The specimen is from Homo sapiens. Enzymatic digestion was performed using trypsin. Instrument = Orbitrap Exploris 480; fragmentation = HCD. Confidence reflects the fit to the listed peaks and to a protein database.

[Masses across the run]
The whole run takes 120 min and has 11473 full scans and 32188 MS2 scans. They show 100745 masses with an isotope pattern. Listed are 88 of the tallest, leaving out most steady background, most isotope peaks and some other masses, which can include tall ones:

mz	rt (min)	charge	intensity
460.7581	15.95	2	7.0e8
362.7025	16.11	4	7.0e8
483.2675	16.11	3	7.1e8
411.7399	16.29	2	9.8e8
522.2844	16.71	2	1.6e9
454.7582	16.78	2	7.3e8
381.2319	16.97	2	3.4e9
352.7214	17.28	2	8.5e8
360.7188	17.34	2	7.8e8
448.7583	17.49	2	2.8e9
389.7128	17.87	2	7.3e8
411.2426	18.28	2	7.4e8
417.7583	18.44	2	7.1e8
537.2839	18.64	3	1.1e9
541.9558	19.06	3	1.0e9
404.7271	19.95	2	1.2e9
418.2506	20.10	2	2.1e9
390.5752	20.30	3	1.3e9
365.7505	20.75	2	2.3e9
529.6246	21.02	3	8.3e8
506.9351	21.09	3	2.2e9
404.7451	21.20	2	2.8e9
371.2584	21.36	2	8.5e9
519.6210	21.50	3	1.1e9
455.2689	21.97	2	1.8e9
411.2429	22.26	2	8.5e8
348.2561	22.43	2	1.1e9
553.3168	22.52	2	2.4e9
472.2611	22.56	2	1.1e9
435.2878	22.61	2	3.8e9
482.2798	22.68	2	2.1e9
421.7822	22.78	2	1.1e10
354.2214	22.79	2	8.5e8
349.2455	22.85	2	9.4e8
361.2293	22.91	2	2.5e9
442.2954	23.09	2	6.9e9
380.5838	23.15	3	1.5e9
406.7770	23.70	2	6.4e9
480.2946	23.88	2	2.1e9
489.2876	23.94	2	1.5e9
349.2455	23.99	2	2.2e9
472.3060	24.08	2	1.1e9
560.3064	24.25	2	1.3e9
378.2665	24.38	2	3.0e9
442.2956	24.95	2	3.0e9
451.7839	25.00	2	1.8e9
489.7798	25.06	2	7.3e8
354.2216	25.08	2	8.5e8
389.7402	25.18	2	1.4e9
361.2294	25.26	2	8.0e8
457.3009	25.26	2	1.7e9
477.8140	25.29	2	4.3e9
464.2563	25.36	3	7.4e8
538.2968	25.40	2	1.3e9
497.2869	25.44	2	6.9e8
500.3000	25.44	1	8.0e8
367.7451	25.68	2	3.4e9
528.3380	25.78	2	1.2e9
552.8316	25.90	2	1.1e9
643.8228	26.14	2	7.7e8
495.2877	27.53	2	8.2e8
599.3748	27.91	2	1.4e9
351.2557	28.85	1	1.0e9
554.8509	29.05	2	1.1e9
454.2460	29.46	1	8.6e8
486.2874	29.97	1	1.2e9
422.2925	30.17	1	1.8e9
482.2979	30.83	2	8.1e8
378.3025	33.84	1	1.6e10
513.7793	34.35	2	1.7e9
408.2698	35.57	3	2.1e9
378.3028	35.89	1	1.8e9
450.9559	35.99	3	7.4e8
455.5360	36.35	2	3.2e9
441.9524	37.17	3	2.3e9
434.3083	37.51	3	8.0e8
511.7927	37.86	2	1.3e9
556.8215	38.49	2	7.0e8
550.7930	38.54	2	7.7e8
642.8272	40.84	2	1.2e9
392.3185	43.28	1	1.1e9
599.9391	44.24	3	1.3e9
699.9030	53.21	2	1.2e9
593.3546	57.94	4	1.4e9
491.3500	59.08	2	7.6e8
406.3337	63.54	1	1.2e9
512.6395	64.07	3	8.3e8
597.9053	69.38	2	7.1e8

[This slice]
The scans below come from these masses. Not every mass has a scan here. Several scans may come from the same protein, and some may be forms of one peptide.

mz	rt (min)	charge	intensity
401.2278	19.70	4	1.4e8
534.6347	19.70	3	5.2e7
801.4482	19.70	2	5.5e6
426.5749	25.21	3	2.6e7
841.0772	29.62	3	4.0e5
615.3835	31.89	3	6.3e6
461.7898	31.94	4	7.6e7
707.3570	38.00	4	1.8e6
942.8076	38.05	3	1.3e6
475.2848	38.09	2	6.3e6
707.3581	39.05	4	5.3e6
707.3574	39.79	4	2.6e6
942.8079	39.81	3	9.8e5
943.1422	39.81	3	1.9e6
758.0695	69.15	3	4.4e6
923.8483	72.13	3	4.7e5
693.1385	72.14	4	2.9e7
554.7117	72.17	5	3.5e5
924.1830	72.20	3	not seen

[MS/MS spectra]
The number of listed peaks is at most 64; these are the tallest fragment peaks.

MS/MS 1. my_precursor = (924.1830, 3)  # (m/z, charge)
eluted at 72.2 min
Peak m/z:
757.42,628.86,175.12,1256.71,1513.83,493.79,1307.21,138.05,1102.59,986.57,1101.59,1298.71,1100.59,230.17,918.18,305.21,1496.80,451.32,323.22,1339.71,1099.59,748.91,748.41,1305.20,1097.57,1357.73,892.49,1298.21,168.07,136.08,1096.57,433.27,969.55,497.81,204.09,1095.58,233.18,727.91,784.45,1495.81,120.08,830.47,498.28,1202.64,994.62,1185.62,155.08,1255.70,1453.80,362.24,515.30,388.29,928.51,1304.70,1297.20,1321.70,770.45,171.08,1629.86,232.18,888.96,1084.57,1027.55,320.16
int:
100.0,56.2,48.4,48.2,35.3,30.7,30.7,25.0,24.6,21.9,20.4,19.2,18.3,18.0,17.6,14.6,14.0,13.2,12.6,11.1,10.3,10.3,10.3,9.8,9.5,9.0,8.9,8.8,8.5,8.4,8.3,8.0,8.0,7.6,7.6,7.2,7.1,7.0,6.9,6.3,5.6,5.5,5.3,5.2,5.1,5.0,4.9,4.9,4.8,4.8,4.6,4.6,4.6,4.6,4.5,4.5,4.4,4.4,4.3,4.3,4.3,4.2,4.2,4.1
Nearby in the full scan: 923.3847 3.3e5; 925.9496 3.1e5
Putative peptide: (+304.21)-QK(+304.21)EFDPTITDASLSLPSRR isolated at M+1 [confident]
Source protein: Caldesmon (CALD1, Q05682)
Labelled peaks:
120.08  imm. F
175.12  y1+
305.21  tag ion
433.27  b1+
493.79  y9++
497.81  b3++
498.28  y4-NH3+
515.30  y4+
628.86  b5++
727.91  b7++
748.41  y14-H2O++
748.91  y14-NH3++
757.42  y14++
784.45  b8++
892.49  b10++
918.18  p-NH3+++
969.55  y9-NH3+
986.57  y9+
994.62  b3+
1084.57  y10-NH3+
1101.59  y10+
1102.59  y10+ isotope
1185.62  y11-NH3+
1202.64  y11+
1256.71  b5+
1298.21  b18++
1298.71  y12-NH3+
1495.81  y14-H2O+
1496.80  y14-NH3+
1513.83  y14+

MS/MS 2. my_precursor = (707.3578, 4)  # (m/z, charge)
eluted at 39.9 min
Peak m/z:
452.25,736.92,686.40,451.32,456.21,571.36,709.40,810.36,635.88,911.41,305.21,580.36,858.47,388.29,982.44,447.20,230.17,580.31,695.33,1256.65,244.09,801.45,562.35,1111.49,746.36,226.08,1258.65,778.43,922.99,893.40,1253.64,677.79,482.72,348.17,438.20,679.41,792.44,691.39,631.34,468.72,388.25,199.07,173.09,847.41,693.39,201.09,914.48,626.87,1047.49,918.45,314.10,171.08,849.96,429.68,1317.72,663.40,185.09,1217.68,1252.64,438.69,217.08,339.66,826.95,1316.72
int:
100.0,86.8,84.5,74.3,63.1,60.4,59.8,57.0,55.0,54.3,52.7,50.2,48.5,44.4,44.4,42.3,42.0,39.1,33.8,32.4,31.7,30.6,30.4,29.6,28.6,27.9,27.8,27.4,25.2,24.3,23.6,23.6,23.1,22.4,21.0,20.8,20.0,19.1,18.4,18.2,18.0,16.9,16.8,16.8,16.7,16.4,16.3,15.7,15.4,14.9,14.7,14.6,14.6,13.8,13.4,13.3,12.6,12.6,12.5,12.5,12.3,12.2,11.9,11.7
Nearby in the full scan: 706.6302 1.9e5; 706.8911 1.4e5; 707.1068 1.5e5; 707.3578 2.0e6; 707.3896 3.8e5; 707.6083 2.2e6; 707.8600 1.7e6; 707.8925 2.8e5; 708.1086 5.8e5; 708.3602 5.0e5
Putative peptide: (+304.21)-M(+15.99)QN(+0.98)DTAENETTEK(+304.21)EEK(+304.21) [fairly confident]
Source protein: Caldesmon (CALD1, Q05682)
Labelled peaks:
173.09  int(TA)
199.07  int(DT-H2O)
201.09  int(AE)
217.08  int(DT)
244.09  int(QN(+0.98))
305.21  tag ion
451.32  y1+
452.25  b1+
562.35  y2-H2O+
571.36  y4++
580.31  b2+
580.36  y2+
626.87  y5-H2O++
631.34  b3-CH4SO+
635.88  y5++
663.40  int(TEK(+304.21))
686.40  y6++
691.39  y3-H2O+
695.33  b3+
709.40  y3+
736.92  y7++
746.36  b4-CH4SO+
792.44  y8-H2O++
801.45  y8++
810.36  b4+
847.41  b5-CH4SO+
849.96  y9-NH3++
858.47  y9++
893.40  b5-H2O+
911.41  b5+
914.48  y10-NH3++
918.45  b6-CH4SO+
922.99  y10++
982.44  b6+
1047.49  b7-CH4SO+
1111.49  b7+

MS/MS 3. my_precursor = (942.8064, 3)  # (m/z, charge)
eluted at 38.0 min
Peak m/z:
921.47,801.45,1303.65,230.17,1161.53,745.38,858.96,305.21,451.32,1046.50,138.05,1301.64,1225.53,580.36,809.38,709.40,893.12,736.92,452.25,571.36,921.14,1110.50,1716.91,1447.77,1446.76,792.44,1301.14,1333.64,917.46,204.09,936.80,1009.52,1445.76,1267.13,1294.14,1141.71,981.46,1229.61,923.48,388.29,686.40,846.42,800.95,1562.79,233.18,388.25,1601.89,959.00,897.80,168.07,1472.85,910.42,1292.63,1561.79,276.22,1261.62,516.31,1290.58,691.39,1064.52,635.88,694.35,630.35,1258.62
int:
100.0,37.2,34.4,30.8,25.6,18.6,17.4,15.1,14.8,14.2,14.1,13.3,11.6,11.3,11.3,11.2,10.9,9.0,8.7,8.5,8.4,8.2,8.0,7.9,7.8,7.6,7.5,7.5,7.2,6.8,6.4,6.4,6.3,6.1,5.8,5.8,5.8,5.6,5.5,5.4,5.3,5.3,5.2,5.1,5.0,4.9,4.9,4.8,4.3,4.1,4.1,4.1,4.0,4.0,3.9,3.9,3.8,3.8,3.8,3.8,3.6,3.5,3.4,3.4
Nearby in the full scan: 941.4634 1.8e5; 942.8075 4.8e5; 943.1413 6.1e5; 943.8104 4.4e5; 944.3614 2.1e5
Same neutral mass as scan 2, in a different charge state, but 2 min earlier. A modification may sit on another residue here, which would move the fragments between the two sites. Shared peaks include scan 2's y1+, y2+, y3+, y4++, y5++, y6++, y7++ and y8++.
Putative peptide: (+304.21)-M(+15.99)QNDTAEN(+0.98)ETTEK(+304.21)EEK(+304.21) [confident]
Source protein: Caldesmon (CALD1, Q05682)
Labelled peaks:
305.21  tag ion
451.32  y1+
452.25  b1+
516.31  b2-CH4SO+
571.36  y4++
580.36  y2+
630.35  b3-CH4SO+
635.88  y5++
686.40  y6++
691.39  y3-H2O+
694.35  b3+
709.40  y3+
736.92  y7++
745.38  b4-CH4SO+
792.44  y8-H2O++
801.45  y8++
809.38  b4+
846.42  b5-CH4SO+
858.96  y9++
910.42  b5+
917.46  b6-CH4SO+
921.47  p-CH4SO+++
923.48  y10++
936.80  p-H2O+++
959.00  y11++
981.46  b6+
1009.52  y12++
1046.50  b7-CH4SO+
1110.50  b7+
1141.71  y4+
1161.53  b8-CH4SO+
1225.53  b8+
1290.58  b9-CH4SO+
1472.85  y7+
1601.89  y8+
1716.91  y9+

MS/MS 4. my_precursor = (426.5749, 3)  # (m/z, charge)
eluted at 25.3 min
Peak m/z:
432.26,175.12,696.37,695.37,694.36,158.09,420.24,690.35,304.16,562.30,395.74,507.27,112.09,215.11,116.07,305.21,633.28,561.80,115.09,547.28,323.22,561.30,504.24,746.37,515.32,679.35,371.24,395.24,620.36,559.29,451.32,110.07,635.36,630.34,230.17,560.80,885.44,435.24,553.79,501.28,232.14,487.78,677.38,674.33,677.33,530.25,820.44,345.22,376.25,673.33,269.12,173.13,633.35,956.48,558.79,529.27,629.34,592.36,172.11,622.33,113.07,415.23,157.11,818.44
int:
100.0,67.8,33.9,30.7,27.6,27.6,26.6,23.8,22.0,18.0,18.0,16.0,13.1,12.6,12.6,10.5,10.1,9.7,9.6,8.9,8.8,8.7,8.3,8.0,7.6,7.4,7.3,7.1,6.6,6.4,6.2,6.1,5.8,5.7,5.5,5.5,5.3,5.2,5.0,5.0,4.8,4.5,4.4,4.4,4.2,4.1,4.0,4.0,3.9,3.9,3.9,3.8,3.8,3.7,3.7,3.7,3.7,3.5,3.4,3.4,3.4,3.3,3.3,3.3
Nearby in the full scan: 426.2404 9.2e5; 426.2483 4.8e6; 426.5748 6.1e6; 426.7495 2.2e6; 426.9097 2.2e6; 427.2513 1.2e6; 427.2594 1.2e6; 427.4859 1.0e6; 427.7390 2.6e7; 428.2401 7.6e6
Putative peptide: (+304.21)-ARLEAEER [confident]
Source protein: Caldesmon (CALD1, Q05682) (or a close relative)
Labelled peaks:
112.09  imm. R-NH3
157.11  y1-H2O+
158.09  y1-NH3+
175.12  y1+
304.16  y2+
305.21  tag ion
323.22  b3++
376.25  b1+
487.78  b6++
504.24  y4+
515.32  b2-NH3+
633.28  y5+
746.37  y6+
885.44  y7-NH3+

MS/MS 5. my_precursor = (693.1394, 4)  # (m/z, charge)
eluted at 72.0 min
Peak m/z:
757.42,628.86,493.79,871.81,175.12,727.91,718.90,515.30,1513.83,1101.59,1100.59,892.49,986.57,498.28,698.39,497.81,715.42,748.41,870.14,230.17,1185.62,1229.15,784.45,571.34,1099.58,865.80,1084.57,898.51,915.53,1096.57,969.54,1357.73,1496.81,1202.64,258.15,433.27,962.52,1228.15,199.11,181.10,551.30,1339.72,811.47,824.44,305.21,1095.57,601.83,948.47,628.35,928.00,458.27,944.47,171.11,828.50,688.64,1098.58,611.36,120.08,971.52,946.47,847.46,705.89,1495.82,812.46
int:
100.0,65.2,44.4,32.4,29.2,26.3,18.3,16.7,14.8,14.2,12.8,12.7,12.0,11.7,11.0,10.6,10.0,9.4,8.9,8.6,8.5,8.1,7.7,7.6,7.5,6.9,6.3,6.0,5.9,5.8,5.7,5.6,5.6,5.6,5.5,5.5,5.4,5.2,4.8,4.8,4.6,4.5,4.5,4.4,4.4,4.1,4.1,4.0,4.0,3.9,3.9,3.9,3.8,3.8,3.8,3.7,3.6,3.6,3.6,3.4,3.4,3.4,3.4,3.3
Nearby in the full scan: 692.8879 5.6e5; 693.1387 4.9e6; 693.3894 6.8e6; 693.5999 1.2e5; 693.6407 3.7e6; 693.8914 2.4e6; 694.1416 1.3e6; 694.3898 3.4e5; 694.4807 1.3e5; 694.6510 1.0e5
Putative peptide: (+304.21)-QK(+304.21)EFDPTITDASLSLPSRR [confident]
Source protein: Caldesmon (CALD1, Q05682)
Labelled peaks:
120.08  imm. F
171.11  int(PT-CO)
175.12  y1+
181.10  int(PT-H2O)
199.11  int(PT)
258.15  y4++
305.21  tag ion
433.27  b1+
458.27  y8++
493.79  y9++
497.81  b3++
498.28  y4-NH3+
515.30  y4+
551.30  y10++
571.34  b4++
601.83  y11++
611.36  y5-NH3+
628.86  b5++
688.64  p-H2O++++
698.39  y6-NH3+
715.42  y6+
718.90  b7-H2O++
727.91  b7++
748.41  y14-H2O++
757.42  y14++
784.45  b8++
811.47  y7-NH3+
824.44  int(K(+304.21)EFD)
828.50  y7+
865.80  b18+++
892.49  b10++
898.51  y8-NH3+
915.53  y8+
928.00  b11++
944.47  y17-NH3++
962.52  b12-H2O++
969.54  y9-NH3+
971.52  b12++
986.57  y9+
1084.57  y10-NH3+
1101.59  y10+
1185.62  y11-NH3+
1202.64  y11+
1495.82  y14-H2O+
1496.81  y14-NH3+
1513.83  y14+

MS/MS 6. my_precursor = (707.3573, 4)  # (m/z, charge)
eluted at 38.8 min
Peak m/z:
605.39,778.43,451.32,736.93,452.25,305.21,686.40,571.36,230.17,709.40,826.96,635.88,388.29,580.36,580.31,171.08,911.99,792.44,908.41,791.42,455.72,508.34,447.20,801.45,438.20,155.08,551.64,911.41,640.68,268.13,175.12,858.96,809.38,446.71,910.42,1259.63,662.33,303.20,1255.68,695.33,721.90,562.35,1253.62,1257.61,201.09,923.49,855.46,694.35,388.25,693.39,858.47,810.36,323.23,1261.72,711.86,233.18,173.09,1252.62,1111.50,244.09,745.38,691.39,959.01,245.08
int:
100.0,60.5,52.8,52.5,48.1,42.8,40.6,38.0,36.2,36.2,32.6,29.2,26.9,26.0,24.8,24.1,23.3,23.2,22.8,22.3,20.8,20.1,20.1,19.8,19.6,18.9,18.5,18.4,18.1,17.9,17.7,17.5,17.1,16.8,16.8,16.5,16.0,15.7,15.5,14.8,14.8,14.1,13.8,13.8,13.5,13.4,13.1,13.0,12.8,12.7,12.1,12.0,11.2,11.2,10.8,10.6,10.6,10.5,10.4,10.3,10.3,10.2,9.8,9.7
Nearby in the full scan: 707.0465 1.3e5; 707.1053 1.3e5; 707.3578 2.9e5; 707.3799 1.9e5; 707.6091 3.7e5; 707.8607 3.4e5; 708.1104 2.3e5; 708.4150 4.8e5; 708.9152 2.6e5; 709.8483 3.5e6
Same precursor as scan 2. A modification may sit on another residue here, which would move the fragments between the two sites. Shared peaks include that scan's y1+, y2+, y3+, y4++, y5++, y6++, y7++ and y8++.
Putative peptide: (+304.21)-M(+15.99)QNDTAEN(+0.98)ETTEK(+304.21)EEK(+304.21) [leaning]; else (+304.21)-M(+15.99)QN(+0.98)DTAENETTEK(+304.21)EEK(+304.21) [doubtful]
Source protein: Caldesmon (CALD1, Q05682)
Labelled peaks under the best match:
305.21  tag ion
451.32  y1+
452.25  b1+
562.35  y2-H2O+
571.36  y4++
580.31  b2+
580.36  y2+
635.88  y5++
686.40  y6++
691.39  y3-H2O+
694.35  b3+
709.40  y3+
736.93  y7++
745.38  b4-CH4SO+
792.44  y8-H2O++
801.45  y8++
809.38  b4+
858.96  y9++
910.42  b5+
923.49  y10++
959.01  y11++

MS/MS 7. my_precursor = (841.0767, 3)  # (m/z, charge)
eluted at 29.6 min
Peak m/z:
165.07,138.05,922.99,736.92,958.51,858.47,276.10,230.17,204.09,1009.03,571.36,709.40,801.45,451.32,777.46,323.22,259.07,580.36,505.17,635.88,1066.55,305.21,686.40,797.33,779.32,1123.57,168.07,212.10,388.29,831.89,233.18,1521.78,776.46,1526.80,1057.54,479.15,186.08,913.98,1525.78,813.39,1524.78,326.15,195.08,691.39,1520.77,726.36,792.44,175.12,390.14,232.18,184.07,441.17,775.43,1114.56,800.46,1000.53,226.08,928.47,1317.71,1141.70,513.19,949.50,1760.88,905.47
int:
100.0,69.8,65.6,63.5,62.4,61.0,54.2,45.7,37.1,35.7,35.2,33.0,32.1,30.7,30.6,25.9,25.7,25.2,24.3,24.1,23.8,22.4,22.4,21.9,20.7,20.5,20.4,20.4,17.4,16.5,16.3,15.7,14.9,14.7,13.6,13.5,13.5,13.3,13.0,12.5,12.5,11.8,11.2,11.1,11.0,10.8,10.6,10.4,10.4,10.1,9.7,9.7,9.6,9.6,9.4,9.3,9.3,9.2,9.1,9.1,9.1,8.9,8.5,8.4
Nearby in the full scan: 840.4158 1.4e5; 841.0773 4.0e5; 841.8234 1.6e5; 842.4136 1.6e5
Relative to scan 3, the neutral mass is about 305.19 Da lighter. Shared peaks include that scan's y2+, y3+, y4+, y4++, y5++, y6++, y7++ and y8++.
Putative peptide: M(+15.99)QNDTAENETTEK(+304.21)EEK(+304.21) [confident]
Source protein: Caldesmon (CALD1, Q05682)
Labelled peaks:
212.10  b2-CH4SO+
259.07  b2-NH3+
276.10  b2+
305.21  tag ion
326.15  b3-CH4SO+
390.14  b3+
441.17  b4-CH4SO+
451.32  y1+
505.17  b4+
571.36  y4++
580.36  y2+
635.88  y5++
686.40  y6++
691.39  y3-H2O+
709.40  y3+
736.92  y7++
792.44  y8-H2O++
801.45  y8++
858.47  y9++
913.98  y10-H2O++
922.99  y10++
949.50  y11-H2O++
958.51  y11++
1000.53  y12-NH3++
1009.03  y12++
1057.54  y13-H2O++
1066.55  y13++
1114.56  y14-H2O++
1123.57  y14++
1141.70  y4+

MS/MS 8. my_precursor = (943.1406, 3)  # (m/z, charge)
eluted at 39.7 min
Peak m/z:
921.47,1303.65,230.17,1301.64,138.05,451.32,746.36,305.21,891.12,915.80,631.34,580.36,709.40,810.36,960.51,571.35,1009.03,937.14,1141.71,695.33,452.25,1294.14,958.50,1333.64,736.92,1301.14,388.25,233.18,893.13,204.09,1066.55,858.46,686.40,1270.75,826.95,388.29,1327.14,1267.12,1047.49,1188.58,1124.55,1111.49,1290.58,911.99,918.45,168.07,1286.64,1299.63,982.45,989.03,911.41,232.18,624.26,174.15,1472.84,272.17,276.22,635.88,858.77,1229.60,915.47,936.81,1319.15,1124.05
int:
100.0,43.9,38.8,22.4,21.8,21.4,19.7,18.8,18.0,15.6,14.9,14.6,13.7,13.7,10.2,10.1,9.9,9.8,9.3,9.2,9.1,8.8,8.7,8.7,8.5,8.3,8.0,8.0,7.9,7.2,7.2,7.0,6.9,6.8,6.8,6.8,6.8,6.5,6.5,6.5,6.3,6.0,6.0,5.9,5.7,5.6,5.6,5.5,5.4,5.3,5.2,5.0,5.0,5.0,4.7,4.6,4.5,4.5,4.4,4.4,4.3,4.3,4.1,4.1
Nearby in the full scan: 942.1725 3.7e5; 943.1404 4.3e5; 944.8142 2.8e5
Putative peptide: (+304.21)-M(+15.99)QN(+0.98)DTAENETTEK(+304.21)EEK(+304.21) isolated at M+1 [leaning]; else (+304.21)-M(+15.99)Q(+0.98)NDTAENETTEK(+304.21)EEK(+304.21) isolated at M+1 [doubtful]
Source protein: Caldesmon (CALD1, Q05682)
Labelled peaks under the best match:
305.21  tag ion
451.32  y1+
452.25  b1+
571.35  y4++
580.36  y2+
631.34  b3-CH4SO+
635.88  y5++
686.40  y6++
695.33  b3+
709.40  y3+
736.92  y7++
746.36  b4-CH4SO+
810.36  b4+
858.46  y9++
911.41  b5+
918.45  b6-CH4SO+
921.47  p-CH4SO+++
936.81  p-H2O+++
937.14  p-NH3+++
958.50  y11++
982.45  b6+
1009.03  y12++
1047.49  b7-CH4SO+
1066.55  y13++
1111.49  b7+
1141.71  y4+
1270.75  y5+
1290.58  b9-CH4SO+
1472.84  y7+

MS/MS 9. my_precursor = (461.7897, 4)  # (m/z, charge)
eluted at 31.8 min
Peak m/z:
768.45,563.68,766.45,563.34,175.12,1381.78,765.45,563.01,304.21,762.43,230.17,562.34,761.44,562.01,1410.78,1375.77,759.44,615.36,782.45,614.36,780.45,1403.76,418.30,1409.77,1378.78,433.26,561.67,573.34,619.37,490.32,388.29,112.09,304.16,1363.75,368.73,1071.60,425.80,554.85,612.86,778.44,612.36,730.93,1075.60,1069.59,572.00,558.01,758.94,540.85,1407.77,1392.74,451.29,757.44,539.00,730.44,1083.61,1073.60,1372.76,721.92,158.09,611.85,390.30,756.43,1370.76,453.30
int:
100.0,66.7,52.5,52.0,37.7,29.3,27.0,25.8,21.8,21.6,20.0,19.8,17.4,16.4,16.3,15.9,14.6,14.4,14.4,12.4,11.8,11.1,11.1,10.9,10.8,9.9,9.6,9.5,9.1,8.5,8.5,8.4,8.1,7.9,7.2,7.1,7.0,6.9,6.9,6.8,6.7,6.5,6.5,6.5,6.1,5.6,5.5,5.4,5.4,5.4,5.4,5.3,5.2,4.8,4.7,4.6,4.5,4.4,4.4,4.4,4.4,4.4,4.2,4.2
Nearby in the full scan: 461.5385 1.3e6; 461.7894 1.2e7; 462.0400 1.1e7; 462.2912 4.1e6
Putative peptide: (+304.21)-IK(+304.21)EEEK(+304.21)R [fairly confident]
Source protein: Caldesmon (CALD1, Q05682) (or a close relative)
Labelled peaks:
112.09  imm. R-NH3
158.09  y1-NH3+
175.12  y1+
304.21  y2++
368.73  y3++
390.30  a1+
418.30  b1+
425.80  b2++
433.26  y4++
490.32  b3++
554.85  b4++
619.37  b5++

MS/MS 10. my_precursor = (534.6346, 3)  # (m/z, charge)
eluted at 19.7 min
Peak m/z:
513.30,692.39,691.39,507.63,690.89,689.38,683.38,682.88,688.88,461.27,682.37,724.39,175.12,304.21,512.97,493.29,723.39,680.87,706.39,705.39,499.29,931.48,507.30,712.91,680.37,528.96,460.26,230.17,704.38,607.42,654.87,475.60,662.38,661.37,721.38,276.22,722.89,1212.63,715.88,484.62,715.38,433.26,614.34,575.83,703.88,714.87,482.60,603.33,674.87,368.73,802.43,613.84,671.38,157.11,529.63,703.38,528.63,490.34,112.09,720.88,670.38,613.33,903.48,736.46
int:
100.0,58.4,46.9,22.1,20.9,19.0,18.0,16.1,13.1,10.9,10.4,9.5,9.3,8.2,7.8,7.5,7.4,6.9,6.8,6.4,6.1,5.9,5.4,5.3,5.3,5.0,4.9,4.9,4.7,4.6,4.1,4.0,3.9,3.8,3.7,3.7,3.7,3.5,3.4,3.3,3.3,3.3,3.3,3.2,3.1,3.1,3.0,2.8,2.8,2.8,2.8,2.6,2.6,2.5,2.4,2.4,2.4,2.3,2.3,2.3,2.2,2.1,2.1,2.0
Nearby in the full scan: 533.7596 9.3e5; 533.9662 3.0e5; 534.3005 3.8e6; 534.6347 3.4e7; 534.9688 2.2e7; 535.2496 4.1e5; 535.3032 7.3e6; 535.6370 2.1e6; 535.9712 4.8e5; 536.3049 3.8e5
Putative peptide: (+304.21)-M(+15.99)REEEK(+304.21)R [fairly confident]
Source protein: Caldesmon (CALD1, Q05682)
Labelled peaks:
112.09  imm. R-NH3
157.11  y1-H2O+
175.12  y1+
304.21  y2++
368.73  y3++
433.26  y4++
513.30  p-CH4SO+++
528.63  p-H2O+++
528.96  p-NH3+++
575.83  y6++
607.42  y2+
705.39  b6-H2O++
736.46  y3+
802.43  b4-CH4SO+
931.48  b5-CH4SO+

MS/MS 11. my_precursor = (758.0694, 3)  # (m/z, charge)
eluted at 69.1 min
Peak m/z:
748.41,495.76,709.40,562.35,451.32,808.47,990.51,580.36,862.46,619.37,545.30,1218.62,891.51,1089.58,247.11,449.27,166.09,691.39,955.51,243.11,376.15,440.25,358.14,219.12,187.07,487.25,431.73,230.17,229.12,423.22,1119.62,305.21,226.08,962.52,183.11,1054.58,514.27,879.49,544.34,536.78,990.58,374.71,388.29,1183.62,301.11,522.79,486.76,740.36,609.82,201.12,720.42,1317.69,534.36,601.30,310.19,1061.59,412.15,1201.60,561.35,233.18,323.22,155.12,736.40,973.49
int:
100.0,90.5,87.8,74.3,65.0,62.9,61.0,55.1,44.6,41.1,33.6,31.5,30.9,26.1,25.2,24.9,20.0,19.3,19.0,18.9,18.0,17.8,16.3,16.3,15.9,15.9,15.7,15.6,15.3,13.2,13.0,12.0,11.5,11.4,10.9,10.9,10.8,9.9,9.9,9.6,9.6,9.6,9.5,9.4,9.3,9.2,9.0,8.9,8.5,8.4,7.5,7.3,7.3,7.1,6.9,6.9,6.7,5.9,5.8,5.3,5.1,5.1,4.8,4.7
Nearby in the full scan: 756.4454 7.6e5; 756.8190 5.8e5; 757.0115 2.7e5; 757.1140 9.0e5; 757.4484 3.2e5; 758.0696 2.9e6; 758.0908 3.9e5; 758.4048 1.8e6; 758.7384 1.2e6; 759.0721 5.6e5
Putative peptide: (+304.21)-GSIGENQVEVM(+15.99)VEEK(+304.21) [confident]
Source protein: Caldesmon (CALD1, Q05682)
Labelled peaks:
183.11  int(SI-H2O)
187.07  int(GE)
201.12  int(SI)
219.12  int(VM(+15.99)-CO)
229.12  int(VE)
243.11  int(NQ)
247.11  int(VM(+15.99))
301.11  int(GEN)
305.21  tag ion
358.14  int(EVM(+15.99)-H2O)
376.15  int(EVM(+15.99))
449.27  b2+
451.32  y1+
534.36  a3+
544.34  b3-H2O+
562.35  b3+
580.36  y2+
619.37  b4+
691.39  y3-H2O+
709.40  y3+
720.42  a5+
748.41  b5+
808.47  y4+
862.46  b6+
891.51  y5-CH4SO+
955.51  y5+
962.52  a7+
973.49  b7-NH3+
990.51  b7+
990.58  y6-CH4SO+
1054.58  y6+
1061.59  a8+
1089.58  b8+
1119.62  y7-CH4SO+
1183.62  y7+
1201.60  b9-NH3+
1218.62  b9+
1317.69  b10+

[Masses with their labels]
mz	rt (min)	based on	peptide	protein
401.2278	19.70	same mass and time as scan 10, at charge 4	(+304.21)-M(+15.99)REEEK(+304.21)R	CALD1
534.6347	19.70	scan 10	(+304.21)-M(+15.99)REEEK(+304.21)R	CALD1
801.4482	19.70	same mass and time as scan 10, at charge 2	(+304.21)-M(+15.99)REEEK(+304.21)R	CALD1
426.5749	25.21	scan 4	(+304.21)-ARLEAEER	CALD1 (or a close relative)
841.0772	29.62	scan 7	M(+15.99)QNDTAENETTEK(+304.21)EEK(+304.21)	CALD1
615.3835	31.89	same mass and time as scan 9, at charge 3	(+304.21)-IK(+304.21)EEEK(+304.21)R	CALD1 (or a close relative)
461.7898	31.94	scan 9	(+304.21)-IK(+304.21)EEEK(+304.21)R	CALD1 (or a close relative)
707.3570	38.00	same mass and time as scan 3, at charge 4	(+304.21)-M(+15.99)QNDTAEN(+0.98)ETTEK(+304.21)EEK(+304.21)	CALD1
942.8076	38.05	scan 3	(+304.21)-M(+15.99)QNDTAEN(+0.98)ETTEK(+304.21)EEK(+304.21)	CALD1
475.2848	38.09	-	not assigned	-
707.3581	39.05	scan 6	(+304.21)-M(+15.99)QNDTAEN(+0.98)ETTEK(+304.21)EEK(+304.21) (site uncertain)	CALD1
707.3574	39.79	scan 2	(+304.21)-M(+15.99)QN(+0.98)DTAENETTEK(+304.21)EEK(+304.21)	CALD1
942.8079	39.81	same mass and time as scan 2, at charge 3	(+304.21)-M(+15.99)QN(+0.98)DTAENETTEK(+304.21)EEK(+304.21)	CALD1
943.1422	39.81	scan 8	(+304.21)-M(+15.99)QN(+0.98)DTAENETTEK(+304.21)EEK(+304.21) isolated at M+1 (uncertain)	CALD1
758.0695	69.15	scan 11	(+304.21)-GSIGENQVEVM(+15.99)VEEK(+304.21)	CALD1
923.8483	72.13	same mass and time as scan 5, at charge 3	(+304.21)-QK(+304.21)EFDPTITDASLSLPSRR	CALD1
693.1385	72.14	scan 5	(+304.21)-QK(+304.21)EFDPTITDASLSLPSRR	CALD1
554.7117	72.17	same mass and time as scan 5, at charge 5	(+304.21)-QK(+304.21)EFDPTITDASLSLPSRR	CALD1
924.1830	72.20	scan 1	(+304.21)-QK(+304.21)EFDPTITDASLSLPSRR isolated at M+1	CALD1

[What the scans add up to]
- Scans 1, 2, 3, 4, 5, 6, 7, 8, 9, 10 and 11: 6 peptides of Caldesmon (CALD1, Q05682). These scans cover residues 118-152, 201-215, 270-277, 317-323 and 331-337 of its 793 residues. 2 of the peptides could also come from a close relative.